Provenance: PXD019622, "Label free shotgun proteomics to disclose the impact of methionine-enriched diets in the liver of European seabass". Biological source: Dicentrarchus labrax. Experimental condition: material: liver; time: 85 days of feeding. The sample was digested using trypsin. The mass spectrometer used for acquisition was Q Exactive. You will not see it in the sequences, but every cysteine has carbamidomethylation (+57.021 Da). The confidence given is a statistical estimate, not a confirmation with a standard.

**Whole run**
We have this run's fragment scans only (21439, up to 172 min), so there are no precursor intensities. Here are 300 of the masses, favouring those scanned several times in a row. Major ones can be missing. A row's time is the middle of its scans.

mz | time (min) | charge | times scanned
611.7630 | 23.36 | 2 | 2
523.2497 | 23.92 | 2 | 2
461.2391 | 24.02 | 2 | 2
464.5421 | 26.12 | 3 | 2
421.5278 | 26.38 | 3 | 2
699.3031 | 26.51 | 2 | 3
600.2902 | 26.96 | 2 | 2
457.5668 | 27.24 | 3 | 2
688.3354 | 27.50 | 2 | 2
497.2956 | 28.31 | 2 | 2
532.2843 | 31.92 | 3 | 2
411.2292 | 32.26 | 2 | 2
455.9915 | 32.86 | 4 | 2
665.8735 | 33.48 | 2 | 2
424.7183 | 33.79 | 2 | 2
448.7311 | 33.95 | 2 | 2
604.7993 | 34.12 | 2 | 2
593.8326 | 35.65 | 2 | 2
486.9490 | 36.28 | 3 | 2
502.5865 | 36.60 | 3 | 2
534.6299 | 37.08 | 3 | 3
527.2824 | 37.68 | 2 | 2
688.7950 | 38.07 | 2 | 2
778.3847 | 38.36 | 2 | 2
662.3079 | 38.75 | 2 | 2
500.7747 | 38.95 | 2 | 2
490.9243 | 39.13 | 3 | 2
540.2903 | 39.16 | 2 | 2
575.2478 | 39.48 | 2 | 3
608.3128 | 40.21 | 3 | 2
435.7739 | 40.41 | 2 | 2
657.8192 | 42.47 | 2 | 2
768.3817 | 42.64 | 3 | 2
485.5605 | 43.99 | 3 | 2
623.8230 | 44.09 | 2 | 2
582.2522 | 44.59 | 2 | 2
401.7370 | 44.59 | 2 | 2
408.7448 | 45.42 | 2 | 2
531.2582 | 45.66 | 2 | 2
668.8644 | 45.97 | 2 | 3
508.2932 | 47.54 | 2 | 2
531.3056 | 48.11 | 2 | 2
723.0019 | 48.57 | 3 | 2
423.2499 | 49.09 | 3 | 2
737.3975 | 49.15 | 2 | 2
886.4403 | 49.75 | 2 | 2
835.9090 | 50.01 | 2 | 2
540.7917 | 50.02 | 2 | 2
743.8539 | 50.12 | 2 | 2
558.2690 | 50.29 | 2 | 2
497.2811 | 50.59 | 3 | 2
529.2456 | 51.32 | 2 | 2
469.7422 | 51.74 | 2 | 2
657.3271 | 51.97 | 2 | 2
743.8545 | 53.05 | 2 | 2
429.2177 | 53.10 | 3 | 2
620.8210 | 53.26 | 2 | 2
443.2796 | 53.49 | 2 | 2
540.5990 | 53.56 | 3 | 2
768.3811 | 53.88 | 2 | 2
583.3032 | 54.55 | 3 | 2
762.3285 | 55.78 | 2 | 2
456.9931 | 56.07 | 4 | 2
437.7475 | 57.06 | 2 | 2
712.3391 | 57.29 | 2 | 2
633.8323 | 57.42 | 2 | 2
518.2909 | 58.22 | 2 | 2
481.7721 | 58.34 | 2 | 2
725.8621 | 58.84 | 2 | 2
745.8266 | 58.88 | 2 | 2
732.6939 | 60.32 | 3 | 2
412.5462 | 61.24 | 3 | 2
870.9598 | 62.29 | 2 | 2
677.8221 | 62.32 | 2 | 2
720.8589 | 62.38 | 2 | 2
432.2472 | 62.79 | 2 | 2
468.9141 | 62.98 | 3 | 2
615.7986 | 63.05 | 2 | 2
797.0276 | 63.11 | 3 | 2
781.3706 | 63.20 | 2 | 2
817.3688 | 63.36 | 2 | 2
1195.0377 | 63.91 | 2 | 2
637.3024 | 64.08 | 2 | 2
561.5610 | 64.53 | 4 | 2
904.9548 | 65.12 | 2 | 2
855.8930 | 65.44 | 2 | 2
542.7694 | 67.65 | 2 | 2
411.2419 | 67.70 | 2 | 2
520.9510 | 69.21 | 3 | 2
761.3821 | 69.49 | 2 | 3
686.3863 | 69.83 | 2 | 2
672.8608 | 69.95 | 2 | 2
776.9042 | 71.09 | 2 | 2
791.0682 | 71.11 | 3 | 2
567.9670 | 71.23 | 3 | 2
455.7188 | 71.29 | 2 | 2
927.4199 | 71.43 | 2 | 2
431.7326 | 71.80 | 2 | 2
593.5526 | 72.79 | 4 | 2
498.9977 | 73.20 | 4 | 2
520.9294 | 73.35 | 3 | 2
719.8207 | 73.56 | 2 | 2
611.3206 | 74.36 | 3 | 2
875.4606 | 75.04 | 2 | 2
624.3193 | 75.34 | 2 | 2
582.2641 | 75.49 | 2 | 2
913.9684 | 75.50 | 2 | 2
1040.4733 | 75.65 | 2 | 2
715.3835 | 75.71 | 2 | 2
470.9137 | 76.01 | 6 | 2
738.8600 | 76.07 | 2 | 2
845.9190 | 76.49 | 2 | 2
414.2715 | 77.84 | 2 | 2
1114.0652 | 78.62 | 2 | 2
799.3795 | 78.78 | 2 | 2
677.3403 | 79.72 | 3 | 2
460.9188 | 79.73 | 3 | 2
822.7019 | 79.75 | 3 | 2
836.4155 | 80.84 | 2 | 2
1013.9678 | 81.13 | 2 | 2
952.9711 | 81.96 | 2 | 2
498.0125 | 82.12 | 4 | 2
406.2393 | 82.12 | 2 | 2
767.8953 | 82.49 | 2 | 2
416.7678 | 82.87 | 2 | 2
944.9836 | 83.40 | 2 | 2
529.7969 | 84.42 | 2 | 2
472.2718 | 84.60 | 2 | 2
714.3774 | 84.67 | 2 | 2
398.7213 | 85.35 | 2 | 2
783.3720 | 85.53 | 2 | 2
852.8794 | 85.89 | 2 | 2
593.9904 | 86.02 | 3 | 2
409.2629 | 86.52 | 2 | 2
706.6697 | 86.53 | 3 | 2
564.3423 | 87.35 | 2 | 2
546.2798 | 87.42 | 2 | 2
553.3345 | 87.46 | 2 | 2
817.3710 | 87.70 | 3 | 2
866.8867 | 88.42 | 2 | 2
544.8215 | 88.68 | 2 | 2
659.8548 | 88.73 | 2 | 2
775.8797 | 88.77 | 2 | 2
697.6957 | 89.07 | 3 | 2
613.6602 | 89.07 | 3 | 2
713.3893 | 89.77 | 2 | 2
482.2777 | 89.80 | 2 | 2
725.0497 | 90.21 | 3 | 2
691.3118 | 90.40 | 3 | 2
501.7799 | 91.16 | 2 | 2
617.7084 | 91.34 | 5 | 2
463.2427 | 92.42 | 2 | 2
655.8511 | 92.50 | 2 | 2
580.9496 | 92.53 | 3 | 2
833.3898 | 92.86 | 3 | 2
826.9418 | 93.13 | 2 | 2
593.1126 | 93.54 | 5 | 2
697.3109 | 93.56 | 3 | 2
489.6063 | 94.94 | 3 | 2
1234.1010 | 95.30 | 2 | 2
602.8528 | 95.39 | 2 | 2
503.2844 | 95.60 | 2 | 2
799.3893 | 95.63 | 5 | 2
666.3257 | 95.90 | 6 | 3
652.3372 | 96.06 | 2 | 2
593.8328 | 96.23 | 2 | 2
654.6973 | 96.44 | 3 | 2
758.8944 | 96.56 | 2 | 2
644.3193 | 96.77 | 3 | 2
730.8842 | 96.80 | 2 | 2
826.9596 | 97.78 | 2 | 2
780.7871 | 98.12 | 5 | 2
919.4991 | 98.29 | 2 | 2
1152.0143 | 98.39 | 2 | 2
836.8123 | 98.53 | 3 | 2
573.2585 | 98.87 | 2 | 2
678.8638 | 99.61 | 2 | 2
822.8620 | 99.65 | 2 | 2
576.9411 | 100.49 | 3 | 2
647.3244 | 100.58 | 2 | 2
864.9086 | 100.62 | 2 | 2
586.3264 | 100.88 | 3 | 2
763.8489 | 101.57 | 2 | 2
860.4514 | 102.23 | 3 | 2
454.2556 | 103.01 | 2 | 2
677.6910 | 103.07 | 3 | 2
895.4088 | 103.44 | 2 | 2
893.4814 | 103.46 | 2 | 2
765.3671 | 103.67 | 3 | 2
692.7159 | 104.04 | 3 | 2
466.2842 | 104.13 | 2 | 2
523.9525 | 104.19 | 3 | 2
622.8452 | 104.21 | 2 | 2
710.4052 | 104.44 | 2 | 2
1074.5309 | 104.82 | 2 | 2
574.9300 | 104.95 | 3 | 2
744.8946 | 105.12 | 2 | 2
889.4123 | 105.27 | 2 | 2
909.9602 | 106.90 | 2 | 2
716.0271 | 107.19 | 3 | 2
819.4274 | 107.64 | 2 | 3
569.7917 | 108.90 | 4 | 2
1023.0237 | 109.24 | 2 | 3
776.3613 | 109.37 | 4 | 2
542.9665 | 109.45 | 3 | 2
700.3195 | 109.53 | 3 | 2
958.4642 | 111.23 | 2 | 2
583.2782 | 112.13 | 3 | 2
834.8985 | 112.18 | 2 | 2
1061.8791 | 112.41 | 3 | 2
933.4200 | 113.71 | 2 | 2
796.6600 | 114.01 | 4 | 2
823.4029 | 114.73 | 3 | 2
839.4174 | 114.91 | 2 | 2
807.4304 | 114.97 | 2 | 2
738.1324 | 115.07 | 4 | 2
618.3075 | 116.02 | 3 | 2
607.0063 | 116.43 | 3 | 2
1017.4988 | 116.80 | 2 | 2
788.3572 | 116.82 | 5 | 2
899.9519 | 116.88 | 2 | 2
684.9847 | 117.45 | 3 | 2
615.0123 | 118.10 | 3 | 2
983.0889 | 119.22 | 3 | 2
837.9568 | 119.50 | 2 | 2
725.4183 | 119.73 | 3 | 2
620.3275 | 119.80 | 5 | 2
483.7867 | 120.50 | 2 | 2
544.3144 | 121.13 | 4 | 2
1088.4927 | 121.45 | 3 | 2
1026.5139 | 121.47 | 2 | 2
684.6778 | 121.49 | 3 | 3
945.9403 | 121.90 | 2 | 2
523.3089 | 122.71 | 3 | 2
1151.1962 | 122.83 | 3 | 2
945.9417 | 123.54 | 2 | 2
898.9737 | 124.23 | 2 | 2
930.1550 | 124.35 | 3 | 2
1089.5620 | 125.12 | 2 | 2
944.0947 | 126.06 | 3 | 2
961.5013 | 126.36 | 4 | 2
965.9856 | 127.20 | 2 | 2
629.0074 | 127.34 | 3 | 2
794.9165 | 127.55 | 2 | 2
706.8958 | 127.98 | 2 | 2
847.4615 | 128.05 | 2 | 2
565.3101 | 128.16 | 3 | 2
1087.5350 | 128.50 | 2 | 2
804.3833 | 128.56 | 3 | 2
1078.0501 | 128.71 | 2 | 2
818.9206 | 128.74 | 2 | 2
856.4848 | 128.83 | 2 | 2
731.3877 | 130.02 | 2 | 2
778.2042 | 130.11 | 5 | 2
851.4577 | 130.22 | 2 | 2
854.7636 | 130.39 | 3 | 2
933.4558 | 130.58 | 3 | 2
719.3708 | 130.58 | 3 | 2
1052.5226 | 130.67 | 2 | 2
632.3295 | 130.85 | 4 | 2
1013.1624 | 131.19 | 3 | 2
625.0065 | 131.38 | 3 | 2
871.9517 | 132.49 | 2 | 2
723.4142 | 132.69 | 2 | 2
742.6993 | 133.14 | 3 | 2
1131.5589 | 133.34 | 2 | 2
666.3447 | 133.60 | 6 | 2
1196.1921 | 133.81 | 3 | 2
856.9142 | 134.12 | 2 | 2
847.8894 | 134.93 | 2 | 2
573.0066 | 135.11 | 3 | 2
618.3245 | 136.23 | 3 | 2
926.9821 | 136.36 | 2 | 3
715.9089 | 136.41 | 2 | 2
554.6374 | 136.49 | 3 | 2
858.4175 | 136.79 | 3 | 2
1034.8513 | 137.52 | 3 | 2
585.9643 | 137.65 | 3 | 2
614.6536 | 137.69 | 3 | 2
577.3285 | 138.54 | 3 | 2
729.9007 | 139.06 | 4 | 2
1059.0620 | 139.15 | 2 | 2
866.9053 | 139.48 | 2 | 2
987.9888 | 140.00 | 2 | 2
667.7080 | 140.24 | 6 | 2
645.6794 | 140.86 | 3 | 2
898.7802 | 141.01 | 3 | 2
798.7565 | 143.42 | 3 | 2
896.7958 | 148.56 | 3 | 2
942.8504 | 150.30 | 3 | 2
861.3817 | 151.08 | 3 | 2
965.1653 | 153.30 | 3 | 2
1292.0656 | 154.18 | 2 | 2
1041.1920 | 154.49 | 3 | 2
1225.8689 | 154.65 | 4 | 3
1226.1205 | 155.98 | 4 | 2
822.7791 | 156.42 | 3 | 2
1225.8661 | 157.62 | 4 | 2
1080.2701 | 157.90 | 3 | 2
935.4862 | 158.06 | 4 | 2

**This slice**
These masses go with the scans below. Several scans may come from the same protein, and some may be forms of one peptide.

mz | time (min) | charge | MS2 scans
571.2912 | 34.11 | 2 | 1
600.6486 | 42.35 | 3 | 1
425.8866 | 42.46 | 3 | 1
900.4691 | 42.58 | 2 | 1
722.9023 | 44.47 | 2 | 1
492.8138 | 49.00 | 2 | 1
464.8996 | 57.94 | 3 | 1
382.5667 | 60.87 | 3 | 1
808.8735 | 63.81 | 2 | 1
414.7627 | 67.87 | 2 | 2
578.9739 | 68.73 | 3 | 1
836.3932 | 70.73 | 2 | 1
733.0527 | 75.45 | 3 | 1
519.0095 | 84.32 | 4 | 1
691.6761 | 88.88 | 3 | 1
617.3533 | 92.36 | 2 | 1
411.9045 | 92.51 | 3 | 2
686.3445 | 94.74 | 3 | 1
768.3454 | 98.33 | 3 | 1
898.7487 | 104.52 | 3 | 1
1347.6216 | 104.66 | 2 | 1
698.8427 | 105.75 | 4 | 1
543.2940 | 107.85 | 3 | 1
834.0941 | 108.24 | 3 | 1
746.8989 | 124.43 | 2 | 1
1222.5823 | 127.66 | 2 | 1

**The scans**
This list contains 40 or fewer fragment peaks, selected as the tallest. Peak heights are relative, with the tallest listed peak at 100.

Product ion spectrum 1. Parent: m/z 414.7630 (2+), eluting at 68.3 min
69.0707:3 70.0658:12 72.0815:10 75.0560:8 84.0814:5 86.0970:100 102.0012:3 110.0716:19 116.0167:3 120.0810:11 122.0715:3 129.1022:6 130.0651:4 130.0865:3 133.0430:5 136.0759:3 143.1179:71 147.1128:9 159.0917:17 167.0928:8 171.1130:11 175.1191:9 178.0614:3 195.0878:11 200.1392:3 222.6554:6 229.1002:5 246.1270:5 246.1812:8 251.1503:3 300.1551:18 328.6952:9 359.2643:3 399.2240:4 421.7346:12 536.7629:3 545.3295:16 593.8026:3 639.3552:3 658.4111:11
Assignment: GIIGEIVK
ID confidence: probable
Labelled peaks: immonium V 72.0815 | immonium K-NH3 84.0814 | immonium L/I 86.0970 | y1-H2O 129.1022 | y1-NH3 130.0865 | a2 143.1179 | y1 147.1128 | b2 171.1130 | y2 246.1812 | int IGE 300.1551 | y3 359.2643 | int GEIV 399.2240 | y5 545.3295 | y6 658.4111

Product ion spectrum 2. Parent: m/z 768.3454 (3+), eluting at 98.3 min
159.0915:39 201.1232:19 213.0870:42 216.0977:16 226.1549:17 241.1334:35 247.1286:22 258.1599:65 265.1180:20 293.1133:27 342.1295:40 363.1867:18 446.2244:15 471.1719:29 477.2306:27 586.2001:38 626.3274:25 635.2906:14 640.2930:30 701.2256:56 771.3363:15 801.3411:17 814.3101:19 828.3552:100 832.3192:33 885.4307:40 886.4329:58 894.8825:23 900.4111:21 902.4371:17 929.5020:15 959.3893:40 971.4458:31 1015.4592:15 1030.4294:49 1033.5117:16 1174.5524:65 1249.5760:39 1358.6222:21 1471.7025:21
Assignment: YEEELHVASQTALPDEEDDL
ID confidence: probable
Labelled peaks: y2 247.1286 | a2 265.1180 | b2 293.1133 | int PDE 342.1295 | int PDEE 471.1719 | int PDEED 586.2001 | b11-H2O 2+ 635.2906 | int PDEEDD 701.2256 | b6 801.3411 | y7-H2O 814.3101 | y7 832.3192 | b7 900.4111 | b8 971.4458 | b12 1358.6222 | b13 1471.7025

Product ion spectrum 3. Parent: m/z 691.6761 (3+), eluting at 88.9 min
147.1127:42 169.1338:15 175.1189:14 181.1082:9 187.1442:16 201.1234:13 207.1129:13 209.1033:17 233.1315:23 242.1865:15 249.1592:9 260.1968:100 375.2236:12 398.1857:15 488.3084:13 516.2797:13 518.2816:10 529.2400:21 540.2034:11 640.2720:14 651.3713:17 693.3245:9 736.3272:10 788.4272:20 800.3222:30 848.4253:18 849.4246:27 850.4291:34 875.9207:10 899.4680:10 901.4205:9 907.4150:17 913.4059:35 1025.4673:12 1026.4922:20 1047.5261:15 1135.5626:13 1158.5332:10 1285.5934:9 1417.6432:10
Assignment: M(+15.99)LHASEDLLMQHYIDLK
ID confidence: confident
Labelled peaks: y1 147.1127 | int HA-CO 181.1082 | int HA 209.1033 | a2 233.1315 | y2-H2O 242.1865 | y2 260.1968 | y3 375.2236 | b3 398.1857 | y4 488.3084 | int HYID 529.2400 | y5 651.3713 | b7-CH4SO 736.3272 | y6 788.4272 | b7 800.3222 | y7-NH3 899.4680 | b15 2+ 907.4150 | b8 913.4059 | b9 1026.4922 | y8 1047.5261 | b11 1285.5934

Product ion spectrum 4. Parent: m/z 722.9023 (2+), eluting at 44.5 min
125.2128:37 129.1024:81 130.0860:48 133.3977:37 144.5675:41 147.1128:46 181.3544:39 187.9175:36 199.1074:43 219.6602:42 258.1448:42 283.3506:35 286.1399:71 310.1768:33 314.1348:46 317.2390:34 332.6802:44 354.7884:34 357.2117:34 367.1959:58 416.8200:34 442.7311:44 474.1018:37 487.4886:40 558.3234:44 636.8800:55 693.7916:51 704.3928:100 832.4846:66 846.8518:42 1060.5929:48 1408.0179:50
Assignment: GDIVDIKGTGTIQK
ID confidence: probable
Labelled peaks: y1-H2O 129.1024 | y1-NH3 130.0860 | y1 147.1128 | a3 258.1448 | b3 286.1399 | int DIK 357.2117 | b4-H2O 367.1959 | y12 2+ 636.8800 | y7 704.3928 | y8 832.4846 | y10 1060.5929

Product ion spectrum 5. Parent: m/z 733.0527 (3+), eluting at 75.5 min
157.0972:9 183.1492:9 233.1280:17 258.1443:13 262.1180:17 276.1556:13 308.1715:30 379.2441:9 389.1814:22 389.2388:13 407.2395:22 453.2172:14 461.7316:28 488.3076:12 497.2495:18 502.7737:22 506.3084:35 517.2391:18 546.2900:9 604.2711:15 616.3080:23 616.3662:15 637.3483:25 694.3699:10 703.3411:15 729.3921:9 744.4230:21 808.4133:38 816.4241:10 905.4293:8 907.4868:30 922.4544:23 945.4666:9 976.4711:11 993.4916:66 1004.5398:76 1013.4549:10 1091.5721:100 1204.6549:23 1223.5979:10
Assignment: LGHVVMGNNAISPYQQVIEK
ID confidence: confident
Labelled peaks: y2-H2O 258.1443 | y2 276.1556 | b3 308.1715 | a4 379.2441 | int PYQ 389.1814 | y3 389.2388 | b4 407.2395 | b9-NH3 2+ 453.2172 | b9 2+ 461.7316 | y4 488.3076 | b10 2+ 497.2495 | y8 2+ 502.7737 | b5 506.3084 | int PYQQ 517.2391 | y9 2+ 546.2900 | int PYQQV 616.3080 | y5 616.3662 | b6 637.3483 | b7 694.3699 | int PYQQVI 729.3921 | y6 744.4230 | b8 808.4133 | b9-NH3 905.4293 | y7 907.4868 | b9 922.4544 | b10-NH3 976.4711 | b10 993.4916 | y8 1004.5398 | y9 1091.5721 | y10 1204.6549

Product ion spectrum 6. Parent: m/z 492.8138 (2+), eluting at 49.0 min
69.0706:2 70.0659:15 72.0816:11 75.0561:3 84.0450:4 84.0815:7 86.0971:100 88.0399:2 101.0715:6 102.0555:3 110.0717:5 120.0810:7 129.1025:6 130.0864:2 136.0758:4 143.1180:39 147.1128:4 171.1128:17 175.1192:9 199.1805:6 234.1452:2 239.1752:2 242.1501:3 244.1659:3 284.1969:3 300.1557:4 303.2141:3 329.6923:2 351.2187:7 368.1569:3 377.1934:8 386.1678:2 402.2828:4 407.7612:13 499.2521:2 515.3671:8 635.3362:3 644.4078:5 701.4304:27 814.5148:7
Compared with scan 1, the neutral mass is about 156.10 Da heavier. Recurring here: scan 1's b2. Moved by the same mass: that scan's y1 to 303.2141 (y2 here), y2 to 402.2828 (y3 here), y3 to 515.3671 (y4 here), y5 to 701.4304 (y6 here), y6 to 814.5148 (y7 here).
Assignment: GIIGEIVKR
ID confidence: confident
Labelled peaks: immonium V 72.0816 | immonium E-H2O 84.0450 | immonium K-NH3 84.0815 | immonium L/I 86.0971 | immonium E 102.0555 | a2 143.1180 | b2 171.1128 | y1 175.1192 | b3 284.1969 | int IGE 300.1557 | y2 303.2141 | y6 2+ 351.2187 | y3 402.2828 | y7 2+ 407.7612 | y4 515.3671 | y5 644.4078 | y6 701.4304 | y7 814.5148

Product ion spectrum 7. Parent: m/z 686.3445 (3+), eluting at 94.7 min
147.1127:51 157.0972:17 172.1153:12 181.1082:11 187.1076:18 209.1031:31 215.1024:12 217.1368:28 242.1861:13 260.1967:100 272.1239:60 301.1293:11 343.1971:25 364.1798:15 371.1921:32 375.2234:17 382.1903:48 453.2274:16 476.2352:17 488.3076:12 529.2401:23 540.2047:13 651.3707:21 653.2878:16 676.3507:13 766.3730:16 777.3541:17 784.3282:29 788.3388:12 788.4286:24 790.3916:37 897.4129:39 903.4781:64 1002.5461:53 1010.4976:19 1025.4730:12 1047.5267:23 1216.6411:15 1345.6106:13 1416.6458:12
Relative to scan 3, this peptide measures about 15.99 Da lighter. Shared peaks include that scan's y1, y2, y3, y4, y5, y6 and y8. Shifted by that mass: that scan's b3 to 382.1903, b7 to 784.3282, b8 to 897.4129, b9 to 1010.4976.
Assignment: MLHASEDLLMQHYIDLK
ID confidence: confident
Labelled peaks: y1 147.1127 | int HA-CO 181.1082 | int HA 209.1031 | a2 217.1368 | y2-H2O 242.1861 | y2 260.1967 | int HY 301.1293 | b3-H2O 364.1798 | y3 375.2234 | b3 382.1903 | b4 453.2274 | y4 488.3076 | int HYID 529.2401 | y5 651.3707 | b7 784.3282 | y6 788.4286 | b8 897.4129 | b9 1010.4976 | y8 1047.5267
Looks chimeric with: GVDVVLNSLAEEK/2 at m/z 686.87, with b2 157.0972 | b3 272.1239 | b4 371.1921 | y4 476.2352 | y6 676.3507 | y7 790.3916 | y8 903.4781 | y9 1002.5461 | y11 1216.6411

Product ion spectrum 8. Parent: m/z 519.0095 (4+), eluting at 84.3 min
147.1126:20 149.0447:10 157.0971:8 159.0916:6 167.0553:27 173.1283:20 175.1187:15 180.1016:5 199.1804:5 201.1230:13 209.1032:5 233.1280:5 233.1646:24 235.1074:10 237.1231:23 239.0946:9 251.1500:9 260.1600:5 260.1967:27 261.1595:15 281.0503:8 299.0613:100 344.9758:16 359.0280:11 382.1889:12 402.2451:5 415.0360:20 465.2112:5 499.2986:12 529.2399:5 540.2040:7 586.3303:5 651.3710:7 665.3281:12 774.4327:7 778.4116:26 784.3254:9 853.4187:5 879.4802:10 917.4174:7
Same neutral mass as scan 3, at another charge, but 5 min earlier. A modification may sit on another residue here, which would move the fragments between the two sites. Shared peaks include scan 3's y1, y2 and y5.
Assignment: MLHASEDLLM(+15.99)QHYIDLK
ID confidence: probable
Labelled peaks: y1 147.1126 | y2 260.1967 | b3 382.1889 | b13 3+ 529.2399 | y5 651.3710 | b7 784.3254

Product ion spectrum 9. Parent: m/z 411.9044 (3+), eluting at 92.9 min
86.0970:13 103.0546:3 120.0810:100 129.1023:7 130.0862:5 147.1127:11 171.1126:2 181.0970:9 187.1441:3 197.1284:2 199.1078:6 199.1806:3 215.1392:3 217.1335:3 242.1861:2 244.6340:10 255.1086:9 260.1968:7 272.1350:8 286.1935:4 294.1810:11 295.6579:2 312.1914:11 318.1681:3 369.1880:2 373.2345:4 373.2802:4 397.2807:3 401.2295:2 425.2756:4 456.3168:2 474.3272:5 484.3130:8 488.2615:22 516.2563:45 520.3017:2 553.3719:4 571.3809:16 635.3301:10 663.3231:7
Assignment: DRPFFPTLIK
ID confidence: confident
Labelled peaks: immonium L/I 86.0970 | immonium F 120.0810 | y1-H2O 129.1023 | y1-NH3 130.0862 | y1 147.1127 | int PT-CO 171.1126 | int PT-H2O 181.0970 | y3 2+ 187.1441 | int TL-H2O 197.1284 | int PT 199.1078 | int TL 215.1392 | y2-H2O 242.1861 | b2-NH3 255.1086 | y2 260.1968 | b2 272.1350 | y5 2+ 286.1935 | int PTL-H2O 294.1810 | int PTL 312.1914 | b3 369.1880 | y3 373.2802 | int RPF 401.2295 | int PTLI 425.2756 | y4-H2O 456.3168 | y4 474.3272 | a4 488.2615 | b4 516.2563 | y5-H2O 553.3719 | y5 571.3809 | a5 635.3301 | b5 663.3231

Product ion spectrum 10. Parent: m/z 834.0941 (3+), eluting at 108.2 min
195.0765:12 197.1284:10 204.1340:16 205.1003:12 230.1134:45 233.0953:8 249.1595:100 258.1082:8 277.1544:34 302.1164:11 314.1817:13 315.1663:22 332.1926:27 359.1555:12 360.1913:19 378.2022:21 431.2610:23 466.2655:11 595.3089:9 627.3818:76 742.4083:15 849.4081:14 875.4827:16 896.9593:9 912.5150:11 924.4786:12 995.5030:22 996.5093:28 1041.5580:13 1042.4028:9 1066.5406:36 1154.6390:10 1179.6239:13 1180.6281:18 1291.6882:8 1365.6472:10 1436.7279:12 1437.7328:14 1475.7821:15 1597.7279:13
Assignment: YITMSLMANPSHLEAVDPVVQGK
ID confidence: confident
Labelled peaks: int PV 197.1284 | y2 204.1340 | int TM-CO 205.1003 | int TM 233.0953 | a2 249.1595 | b2 277.1544 | y3-H2O 314.1817 | y3-NH3 315.1663 | y3 332.1926 | b3-H2O 360.1913 | b3 378.2022 | y4 431.2610 | y6 627.3818 | y7 742.4083 | y9 912.5150 | y19 2+ 996.5093 | y10 1041.5580 | y11 1154.6390 | y12 1291.6882 | y14 1475.7821

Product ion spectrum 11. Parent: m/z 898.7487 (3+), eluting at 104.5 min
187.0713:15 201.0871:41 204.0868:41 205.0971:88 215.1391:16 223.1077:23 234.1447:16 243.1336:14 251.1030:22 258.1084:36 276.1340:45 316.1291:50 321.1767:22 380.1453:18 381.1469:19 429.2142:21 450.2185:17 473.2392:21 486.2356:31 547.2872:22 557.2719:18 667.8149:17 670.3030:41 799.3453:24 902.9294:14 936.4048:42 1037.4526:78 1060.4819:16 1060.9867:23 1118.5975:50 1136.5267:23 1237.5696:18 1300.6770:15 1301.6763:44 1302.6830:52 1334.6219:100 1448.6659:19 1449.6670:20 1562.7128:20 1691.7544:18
Assignment: GFAEGLWEIENNPTVTHEGYESSK
ID confidence: confident
Labelled peaks: int EG 187.0713 | int AE 201.0871 | b2 205.0971 | int EI-CO 215.1391 | y2 234.1447 | int EI 243.1336 | int AEG 258.1084 | b3 276.1340 | int WE 316.1291 | y3 321.1767 | int YES 380.1453 | int LWE 429.2142 | y4 450.2185 | int EGLW 486.2356 | b6-H2O 557.2719 | y12 2+ 667.8149 | y6 670.3030 | y7 799.3453 | y16 2+ 902.9294 | y8 936.4048 | y9 1037.4526 | y18 2+ 1060.4819 | y18 2+ isotope 1060.9867 | y10 1136.5267 | y11 1237.5696 | y12 1334.6219 | y13 1448.6659 | y13 isotope 1449.6670 | y14 1562.7128 | y15 1691.7544

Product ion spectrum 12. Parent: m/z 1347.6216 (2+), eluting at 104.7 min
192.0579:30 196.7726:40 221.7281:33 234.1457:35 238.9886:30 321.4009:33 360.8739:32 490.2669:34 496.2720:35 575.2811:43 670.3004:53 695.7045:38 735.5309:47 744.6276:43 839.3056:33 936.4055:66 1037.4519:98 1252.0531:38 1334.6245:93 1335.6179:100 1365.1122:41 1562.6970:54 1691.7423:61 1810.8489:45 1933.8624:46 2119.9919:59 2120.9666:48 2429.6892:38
Same neutral mass as scan 11, in a different charge state and at about the same time. The peaks in common include scan 11's y2, y6, y8, y9, y12, y14 and y15.
Assignment: GFAEGLWEIENNPTVTHEGYESSK
ID confidence: probable
Labelled peaks: y2 234.1457 | b6 575.2811 | y6 670.3004 | y8 936.4055 | y9 1037.4519 | y12 1334.6245 | y12 isotope 1335.6179 | y14 1562.6970 | y15 1691.7423 | y17 1933.8624 | y18 2119.9919

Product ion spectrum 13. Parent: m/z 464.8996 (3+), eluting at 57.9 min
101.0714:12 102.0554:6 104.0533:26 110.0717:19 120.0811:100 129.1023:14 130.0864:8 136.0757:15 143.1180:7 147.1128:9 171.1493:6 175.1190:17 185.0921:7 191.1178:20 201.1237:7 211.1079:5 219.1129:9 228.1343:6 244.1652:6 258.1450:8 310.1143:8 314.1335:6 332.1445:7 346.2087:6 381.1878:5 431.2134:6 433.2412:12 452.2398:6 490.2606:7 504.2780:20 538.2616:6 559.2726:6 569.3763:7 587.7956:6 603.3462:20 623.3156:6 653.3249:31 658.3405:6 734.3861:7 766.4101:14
Assignment: FAVGDHIYSVER
ID confidence: confident
Labelled peaks: immonium E 102.0554 | immonium H 110.0717 | immonium F 120.0811 | immonium Y 136.0757 | y1 175.1190 | a2 191.1178 | b2 219.1129 | int AVG 228.1343 | int GDH 310.1143 | y7 2+ 452.2398 | y4 490.2606 | y9 2+ 538.2616 | y10 2+ 587.7956 | y11 2+ 623.3156 | y5 653.3249 | y6 766.4101
Looks chimeric with: TTEVQVMVASAQK/3 at m/z 464.58, with y1 147.1128 | b3 332.1445 | y3 346.2087 | b4 431.2134 | y4 433.2412 | y5 504.2780 | b5 559.2726 | y6 603.3462 | b6 658.3405 | y7 734.3861

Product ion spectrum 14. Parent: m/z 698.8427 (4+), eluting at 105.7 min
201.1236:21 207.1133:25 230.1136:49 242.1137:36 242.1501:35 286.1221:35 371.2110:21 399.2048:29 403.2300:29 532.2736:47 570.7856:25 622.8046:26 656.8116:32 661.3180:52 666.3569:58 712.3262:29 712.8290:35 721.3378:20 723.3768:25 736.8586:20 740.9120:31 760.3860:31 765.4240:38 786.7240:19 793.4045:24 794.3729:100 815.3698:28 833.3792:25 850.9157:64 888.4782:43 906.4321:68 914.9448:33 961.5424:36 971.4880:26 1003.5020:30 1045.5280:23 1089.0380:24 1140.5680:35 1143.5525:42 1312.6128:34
Assignment: GTTGTQASFLQLFQGDHDKVEELDR
ID confidence: confident
Labelled peaks: int TQ 230.1136 | b3-H2O 242.1137 | int LQ 242.1501 | y3 403.2300 | y4 532.2736 | y9 2+ 570.7856 | y11 2+ 656.8116 | y5 661.3180 | y12-NH3 2+ 712.3262 | y12-NH3 2+ isotope 712.8290 | y6 760.3860 | y13 2+ 794.3729 | b9-H2O 833.3792 | y14 2+ 850.9157 | y7 888.4782 | y15-NH3 2+ 906.4321 | y15 2+ 914.9448 | y16 2+ 971.4880 | y8 1003.5020 | y9 1140.5680 | y11 1312.6128

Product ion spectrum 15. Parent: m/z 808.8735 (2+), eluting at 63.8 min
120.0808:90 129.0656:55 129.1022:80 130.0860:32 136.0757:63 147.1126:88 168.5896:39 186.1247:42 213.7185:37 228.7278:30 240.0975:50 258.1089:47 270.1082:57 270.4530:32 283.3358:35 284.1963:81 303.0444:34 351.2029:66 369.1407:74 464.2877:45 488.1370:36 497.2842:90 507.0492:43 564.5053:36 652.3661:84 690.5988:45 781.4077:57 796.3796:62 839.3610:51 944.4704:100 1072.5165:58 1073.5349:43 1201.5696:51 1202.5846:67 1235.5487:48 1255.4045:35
Assignment: ASEQEQYESTIGFK
ID confidence: confident
Labelled peaks: immonium F 120.0808 | y1-H2O 129.1022 | y1-NH3 130.0860 | immonium Y 136.0757 | y1 147.1126 | b3-H2O 270.1082 | y3 351.2029 | y4 464.2877 | y6 652.3661 | y7 781.4077 | y8 944.4704 | y10 1201.5696

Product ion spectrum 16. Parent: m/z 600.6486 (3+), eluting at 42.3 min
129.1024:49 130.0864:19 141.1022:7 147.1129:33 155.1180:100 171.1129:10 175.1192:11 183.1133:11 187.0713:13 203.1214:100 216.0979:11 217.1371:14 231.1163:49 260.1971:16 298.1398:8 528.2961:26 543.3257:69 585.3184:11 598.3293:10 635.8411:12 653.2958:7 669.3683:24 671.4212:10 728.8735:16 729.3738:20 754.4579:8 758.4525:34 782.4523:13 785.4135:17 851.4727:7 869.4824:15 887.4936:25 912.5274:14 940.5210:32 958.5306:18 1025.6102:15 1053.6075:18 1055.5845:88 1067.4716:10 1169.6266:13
Assignment: VMLGETNPAESKPGTIR
ID confidence: confident
Labelled peaks: int LG 171.1129 | y1 175.1192 | int GE 187.0713 | a2 203.1214 | int TN 216.0979 | b2 231.1163 | int PAE 298.1398 | y10 2+ 528.2961 | y5 543.3257 | y11 2+ 585.3184 | y12 2+ 635.8411 | y6 671.4212 | y14 2+ 728.8735 | y14 2+ isotope 729.3738 | y7 758.4525 | y15 2+ 785.4135 | y8-H2O 869.4824 | y8 887.4936 | y9-H2O 940.5210 | y9 958.5306 | y10 1055.5845 | y11 1169.6266

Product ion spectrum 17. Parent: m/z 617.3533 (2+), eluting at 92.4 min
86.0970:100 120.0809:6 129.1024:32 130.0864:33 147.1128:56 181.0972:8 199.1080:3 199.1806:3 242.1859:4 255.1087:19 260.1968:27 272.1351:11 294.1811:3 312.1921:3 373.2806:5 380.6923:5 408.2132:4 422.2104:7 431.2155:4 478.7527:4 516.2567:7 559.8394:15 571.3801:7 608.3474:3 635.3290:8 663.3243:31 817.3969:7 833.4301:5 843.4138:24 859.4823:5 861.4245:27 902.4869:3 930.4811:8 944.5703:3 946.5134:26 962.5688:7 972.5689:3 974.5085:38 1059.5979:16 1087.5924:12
Same neutral mass as scan 9, at another charge. Recurring here: that scan's b2, b4, b5, y1, y2, y3 and y5.
Assignment: DRPFFPTLIK
ID confidence: confident
Labelled peaks: immonium L/I 86.0970 | immonium F 120.0809 | y1-H2O 129.1024 | y1-NH3 130.0864 | y1 147.1128 | int PT-H2O 181.0972 | int PT 199.1080 | y2-H2O 242.1859 | b2-NH3 255.1087 | y2 260.1968 | b2 272.1351 | int PTL-H2O 294.1811 | int PTL 312.1921 | y3 373.2806 | b6 2+ 380.6923 | b7-H2O 2+ 422.2104 | b7 2+ 431.2155 | b8-H2O 2+ 478.7527 | b4 516.2567 | y9 2+ 559.8394 | y5 571.3801 | precursor-H2O 2+ 608.3474 | a5 635.3290 | b5 663.3243 | a7 833.4301 | b7-H2O 843.4138 | b7 861.4245 | a8 946.5134 | y8 962.5688 | b8 974.5085 | a9 1059.5979 | b9 1087.5924

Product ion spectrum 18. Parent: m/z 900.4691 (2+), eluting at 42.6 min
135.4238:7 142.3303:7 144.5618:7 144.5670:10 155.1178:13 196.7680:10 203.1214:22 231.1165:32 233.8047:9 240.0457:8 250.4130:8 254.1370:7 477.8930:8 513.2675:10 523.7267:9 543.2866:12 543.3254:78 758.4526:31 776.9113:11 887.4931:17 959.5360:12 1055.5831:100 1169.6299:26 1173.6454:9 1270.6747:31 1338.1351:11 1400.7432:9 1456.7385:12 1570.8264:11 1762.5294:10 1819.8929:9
Same neutral mass as scan 16, in a different charge state and at about the same time. The peaks in common include that scan's b2, y5, y7, y8, y10 and y11.
Assignment: VMLGETNPAESKPGTIR
ID confidence: confident
Labelled peaks: a2 203.1214 | b2 231.1165 | int PAESK 513.2675 | y5 543.3254 | y7 758.4526 | y8 887.4931 | y10 1055.5831 | y11 1169.6299 | y12 1270.6747 | y14 1456.7385

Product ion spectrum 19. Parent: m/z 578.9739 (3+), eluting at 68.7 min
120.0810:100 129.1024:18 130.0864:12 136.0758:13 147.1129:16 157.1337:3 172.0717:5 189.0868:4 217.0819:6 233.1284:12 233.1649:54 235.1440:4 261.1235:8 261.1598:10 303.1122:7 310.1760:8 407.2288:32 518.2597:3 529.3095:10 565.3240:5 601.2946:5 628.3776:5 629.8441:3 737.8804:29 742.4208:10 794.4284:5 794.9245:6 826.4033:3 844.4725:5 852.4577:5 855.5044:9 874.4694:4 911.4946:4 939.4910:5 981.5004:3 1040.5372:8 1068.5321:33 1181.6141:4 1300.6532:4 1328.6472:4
Assignment: FLSEEVRPQLEPYK
ID confidence: confident
Labelled peaks: immonium F 120.0810 | y1-H2O 129.1024 | y1-NH3 130.0864 | immonium Y 136.0758 | y1 147.1129 | int SE-CO 189.0868 | int SE 217.0819 | int PY-CO 233.1284 | a2 233.1649 | int PY 261.1235 | b2 261.1598 | y2 310.1760 | y3 407.2288 | y4-H2O 518.2597 | y9 2+ 565.3240 | y10 2+ 629.8441 | y12 2+ 737.8804 | y13 2+ 794.4284 | y13 2+ isotope 794.9245 | y7 874.4694

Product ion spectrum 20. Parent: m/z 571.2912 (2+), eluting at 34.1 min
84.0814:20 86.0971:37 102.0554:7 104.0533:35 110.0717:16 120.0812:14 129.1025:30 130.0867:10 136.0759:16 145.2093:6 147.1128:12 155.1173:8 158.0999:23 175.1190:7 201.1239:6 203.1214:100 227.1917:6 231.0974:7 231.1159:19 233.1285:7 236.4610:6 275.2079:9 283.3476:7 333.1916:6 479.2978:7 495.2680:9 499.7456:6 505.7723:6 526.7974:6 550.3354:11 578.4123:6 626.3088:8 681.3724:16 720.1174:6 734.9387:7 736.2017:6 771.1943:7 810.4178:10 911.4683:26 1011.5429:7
Assignment: MVTEMAGFKK
ID confidence: confident
Labelled peaks: immonium K-NH3 84.0814 | immonium E 102.0554 | immonium M 104.0533 | immonium F 120.0812 | y1-H2O 129.1025 | y1-NH3 130.0867 | y1 147.1128 | int VT 201.1239 | a2 203.1214 | int TE 231.0974 | b2 231.1159 | y2 275.2079 | int GFK 333.1916 | y4 479.2978 | y9 2+ 505.7723 | y5 550.3354 | y6 681.3724 | y7 810.4178 | y8 911.4683

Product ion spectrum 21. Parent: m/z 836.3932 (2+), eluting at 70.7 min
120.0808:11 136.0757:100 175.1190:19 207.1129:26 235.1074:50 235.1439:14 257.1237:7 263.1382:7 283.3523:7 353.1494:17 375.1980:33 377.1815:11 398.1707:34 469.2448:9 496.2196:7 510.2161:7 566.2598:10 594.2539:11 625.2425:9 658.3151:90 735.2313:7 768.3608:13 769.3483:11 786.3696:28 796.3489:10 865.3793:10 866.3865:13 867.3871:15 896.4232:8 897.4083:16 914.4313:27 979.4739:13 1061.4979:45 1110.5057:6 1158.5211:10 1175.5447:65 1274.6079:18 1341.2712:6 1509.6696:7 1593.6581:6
Assignment: no peptide assigned

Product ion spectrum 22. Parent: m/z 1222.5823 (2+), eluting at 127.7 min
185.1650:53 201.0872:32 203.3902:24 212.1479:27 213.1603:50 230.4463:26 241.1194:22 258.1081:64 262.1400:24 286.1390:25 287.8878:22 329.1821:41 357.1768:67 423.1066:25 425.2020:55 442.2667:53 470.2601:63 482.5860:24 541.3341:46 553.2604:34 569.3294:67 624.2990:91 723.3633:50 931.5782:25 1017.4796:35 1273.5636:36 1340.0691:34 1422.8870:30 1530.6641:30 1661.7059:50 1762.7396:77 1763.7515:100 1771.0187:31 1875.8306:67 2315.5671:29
Assignment: VIAEGVITMQEYEEEVAQYDK
ID confidence: confident
Labelled peaks: a2 185.1650 | int AE 201.0872 | b2 213.1603 | int QE 258.1081 | y2 262.1400 | int EGV 286.1390 | int AEGV 357.1768 | y3 425.2020 | a5 442.2667 | b5 470.2601 | a6 541.3341 | y4 553.2604 | b6 569.3294 | y5 624.2990 | y6 723.3633 | y10 1273.5636 | y12 1530.6641 | y13 1661.7059 | y14 1762.7396 | y14 isotope 1763.7515 | y15 1875.8306

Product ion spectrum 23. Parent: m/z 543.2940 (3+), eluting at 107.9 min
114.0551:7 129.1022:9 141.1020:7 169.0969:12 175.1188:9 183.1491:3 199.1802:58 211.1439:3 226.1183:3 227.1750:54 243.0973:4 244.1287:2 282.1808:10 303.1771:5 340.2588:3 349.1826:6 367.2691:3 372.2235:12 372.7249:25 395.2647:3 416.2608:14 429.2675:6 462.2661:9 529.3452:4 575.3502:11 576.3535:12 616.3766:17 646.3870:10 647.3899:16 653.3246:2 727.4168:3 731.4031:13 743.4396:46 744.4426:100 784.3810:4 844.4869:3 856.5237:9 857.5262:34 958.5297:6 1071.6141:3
Assignment: (+42.01)-AEADKLNIDSIIQR
ID confidence: confident
Labelled peaks: b1 114.0551 | y1 175.1188 | b2 243.0973 | y2 303.1771 | y3 416.2608 | y4 529.3452 | y5 616.3766 | y6 731.4031 | b7 784.3810 | y7 844.4869 | y8 958.5297 | y9 1071.6141
Looks chimeric with: LILPALISSR/2 at m/z 541.85, with b2 227.1750 | b3 340.2588 | y3 349.1826 | y4 462.2661 | y5 575.3502 | y6 646.3870 | y7 743.4396 | y8 856.5237

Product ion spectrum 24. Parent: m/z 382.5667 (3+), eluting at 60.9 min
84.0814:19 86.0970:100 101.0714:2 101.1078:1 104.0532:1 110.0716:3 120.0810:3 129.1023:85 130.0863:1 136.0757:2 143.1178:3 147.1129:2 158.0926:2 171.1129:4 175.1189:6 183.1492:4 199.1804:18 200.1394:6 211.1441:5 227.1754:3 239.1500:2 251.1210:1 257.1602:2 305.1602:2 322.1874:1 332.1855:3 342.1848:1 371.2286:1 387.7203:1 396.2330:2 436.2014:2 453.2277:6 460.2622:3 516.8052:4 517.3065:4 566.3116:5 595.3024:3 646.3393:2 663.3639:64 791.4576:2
Assignment: ILGAKPIMFR
ID confidence: confident
Labelled peaks: immonium K-NH3 84.0814 | immonium L/I 86.0970 | immonium K 101.1078 | immonium M 104.0532 | immonium F 120.0810 | int LG-CO 143.1178 | y1-NH3 158.0926 | int LG 171.1129 | y1 175.1189 | int PI-CO 183.1492 | a2 199.1804 | int AK 200.1394 | int PI 211.1441 | b2 227.1754 | int GAK 257.1602 | y2-NH3 305.1602 | y2 322.1874 | y5 2+ 332.1855 | int PIM 342.1848 | y6-NH3 2+ 387.7203 | y6 2+ 396.2330 | y3-NH3 436.2014 | y3 453.2277 | y8 2+ 460.2622 | y9 2+ 516.8052 | y9 2+ isotope 517.3065 | y4 566.3116 | y5-NH3 646.3393 | y5 663.3639 | y6 791.4576

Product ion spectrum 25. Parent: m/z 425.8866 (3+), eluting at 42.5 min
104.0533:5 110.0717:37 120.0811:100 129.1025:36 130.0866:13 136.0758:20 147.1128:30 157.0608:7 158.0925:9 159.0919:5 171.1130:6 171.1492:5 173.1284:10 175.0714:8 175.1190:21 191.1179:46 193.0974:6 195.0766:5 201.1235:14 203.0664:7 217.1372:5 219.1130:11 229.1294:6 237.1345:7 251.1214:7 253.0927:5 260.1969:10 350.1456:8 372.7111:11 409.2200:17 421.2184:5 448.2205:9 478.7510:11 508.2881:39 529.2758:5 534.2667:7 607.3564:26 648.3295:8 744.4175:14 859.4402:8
Assignment: AFTPDHVVYAR
ID confidence: confident
Labelled peaks: immonium H 110.0717 | immonium F 120.0811 | immonium Y 136.0758 | y1-NH3 158.0925 | y1 175.1190 | a2 191.1179 | b2 219.1130 | y2-NH3 229.1294 | int HV 237.1345 | int DH 253.0927 | int PDH 350.1456 | y6 2+ 372.7111 | y3 409.2200 | y7-H2O 2+ 421.2184 | y8 2+ 478.7510 | y4 508.2881 | y9 2+ 529.2758 | y5 607.3564 | y6 744.4175 | y7 859.4402

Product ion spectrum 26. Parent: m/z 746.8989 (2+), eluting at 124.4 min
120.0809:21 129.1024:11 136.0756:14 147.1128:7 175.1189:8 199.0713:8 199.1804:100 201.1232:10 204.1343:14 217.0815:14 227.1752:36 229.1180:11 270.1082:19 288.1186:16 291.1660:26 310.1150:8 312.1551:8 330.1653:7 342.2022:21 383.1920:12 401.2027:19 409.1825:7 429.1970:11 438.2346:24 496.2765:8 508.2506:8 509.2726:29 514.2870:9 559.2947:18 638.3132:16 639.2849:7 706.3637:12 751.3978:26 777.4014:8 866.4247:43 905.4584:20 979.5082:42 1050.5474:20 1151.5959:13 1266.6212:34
Assignment: LLDTALDLEAFSGK
ID confidence: confident
Labelled peaks: immonium F 120.0809 | y1-H2O 129.1024 | y1 147.1128 | int DT-H2O 199.0713 | a2 199.1804 | int LD-CO 201.1232 | y2 204.1343 | int DT 217.0815 | b2 227.1752 | int LD 229.1180 | int DTA-H2O 270.1082 | int DTA 288.1186 | y3 291.1660 | int LDT-H2O 312.1551 | int LDT 330.1653 | b3 342.2022 | int LDTA 401.2027 | int DLEA 429.1970 | y4 438.2346 | b5-H2O 496.2765 | y5 509.2726 | b5 514.2870 | y6 638.3132 | y7 751.3978 | y8 866.4247 | y9 979.5082 | y10 1050.5474 | y11 1151.5959 | y12 1266.6212

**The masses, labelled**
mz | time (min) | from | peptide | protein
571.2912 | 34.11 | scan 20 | MVTEMAGFKK | adsl
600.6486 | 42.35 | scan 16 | VMLGETNPAESKPGTIR | Nucleoside diphosphate kinase (A0A8C4GH80)
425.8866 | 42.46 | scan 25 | AFTPDHVVYAR | Caveolae associated protein 1 (A0A8C4DUK3)
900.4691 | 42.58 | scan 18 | VMLGETNPAESKPGTIR | Nucleoside diphosphate kinase (A0A8C4GH80)
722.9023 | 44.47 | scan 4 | GDIVDIKGTGTIQK | rpl21
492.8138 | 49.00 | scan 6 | GIIGEIVKR | Nucleoside diphosphate kinase (A0A8C4GH80)
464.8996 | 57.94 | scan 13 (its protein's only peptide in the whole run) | FAVGDHIYSVER | pgm5 (rests on one peptide)
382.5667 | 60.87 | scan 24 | ILGAKPIMFR | g3bp2a
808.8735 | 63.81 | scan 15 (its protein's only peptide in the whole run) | ASEQEQYESTIGFK | Protein 4.1 (A0A8P4K9T7) (rests on one peptide)
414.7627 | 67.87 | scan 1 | GIIGEIVK | Nucleoside diphosphate kinase (A0A8C4GH80)
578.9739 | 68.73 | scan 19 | FLSEEVRPQLEPYK | adsl
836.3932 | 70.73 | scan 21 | not assigned | -
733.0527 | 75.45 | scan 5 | LGHVVMGNNAISPYQQVIEK | EIF3E
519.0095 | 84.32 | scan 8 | MLHASEDLLM(+15.99)QHYIDLK | Nucleoside diphosphate kinase (A0A8C4GH80)
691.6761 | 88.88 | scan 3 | M(+15.99)LHASEDLLMQHYIDLK | Nucleoside diphosphate kinase (A0A8C4GH80)
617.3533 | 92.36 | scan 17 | DRPFFPTLIK | Nucleoside diphosphate kinase (A0A8C4GH80)
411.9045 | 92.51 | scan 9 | DRPFFPTLIK | Nucleoside diphosphate kinase (A0A8C4GH80)
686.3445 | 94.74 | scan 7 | MLHASEDLLMQHYIDLK | Nucleoside diphosphate kinase (A0A8C4GH80)
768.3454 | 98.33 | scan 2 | YEEELHVASQTALPDEEDDL | ran
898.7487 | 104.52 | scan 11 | GFAEGLWEIENNPTVTHEGYESSK | PWWP domain-containing protein (A0A8P4KNT8)
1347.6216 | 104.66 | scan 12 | GFAEGLWEIENNPTVTHEGYESSK | PWWP domain-containing protein (A0A8P4KNT8)
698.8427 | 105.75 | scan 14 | GTTGTQASFLQLFQGDHDKVEELDR | adsl
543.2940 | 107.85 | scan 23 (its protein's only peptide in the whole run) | (+42.01)-AEADKLNIDSIIQR | PPP1CC (rests on one peptide)
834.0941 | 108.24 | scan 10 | YITMSLMANPSHLEAVDPVVQGK | OGDH
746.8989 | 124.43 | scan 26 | LLDTALDLEAFSGK | OGDH
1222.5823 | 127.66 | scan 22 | VIAEGVITMQEYEEEVAQYDK | OGDH

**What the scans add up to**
- Scans 1, 3, 6, 7, 8, 9, 16, 17 and 18: 5 peptides of Nucleoside diphosphate kinase (LOC127372923, A0A8C4GH80). These scans cover residues 20-28, 41-67 and 90-106 of its 152 residues.
- Scans 10, 22 and 26: 3 peptides of 2-oxoglutarate dehydrogenase complex component E1 (OGDH, A0A8P4FZA4). These scans cover residues 387-409, 566-586 and 1030-1043 of its 1044 residues.
- Scans 14, 19 and 20: 3 peptides of Adenylosuccinate lyase (adsl, A0A8P4KE20). These scans cover residues 225-259 and 485-498 of its 509 residues.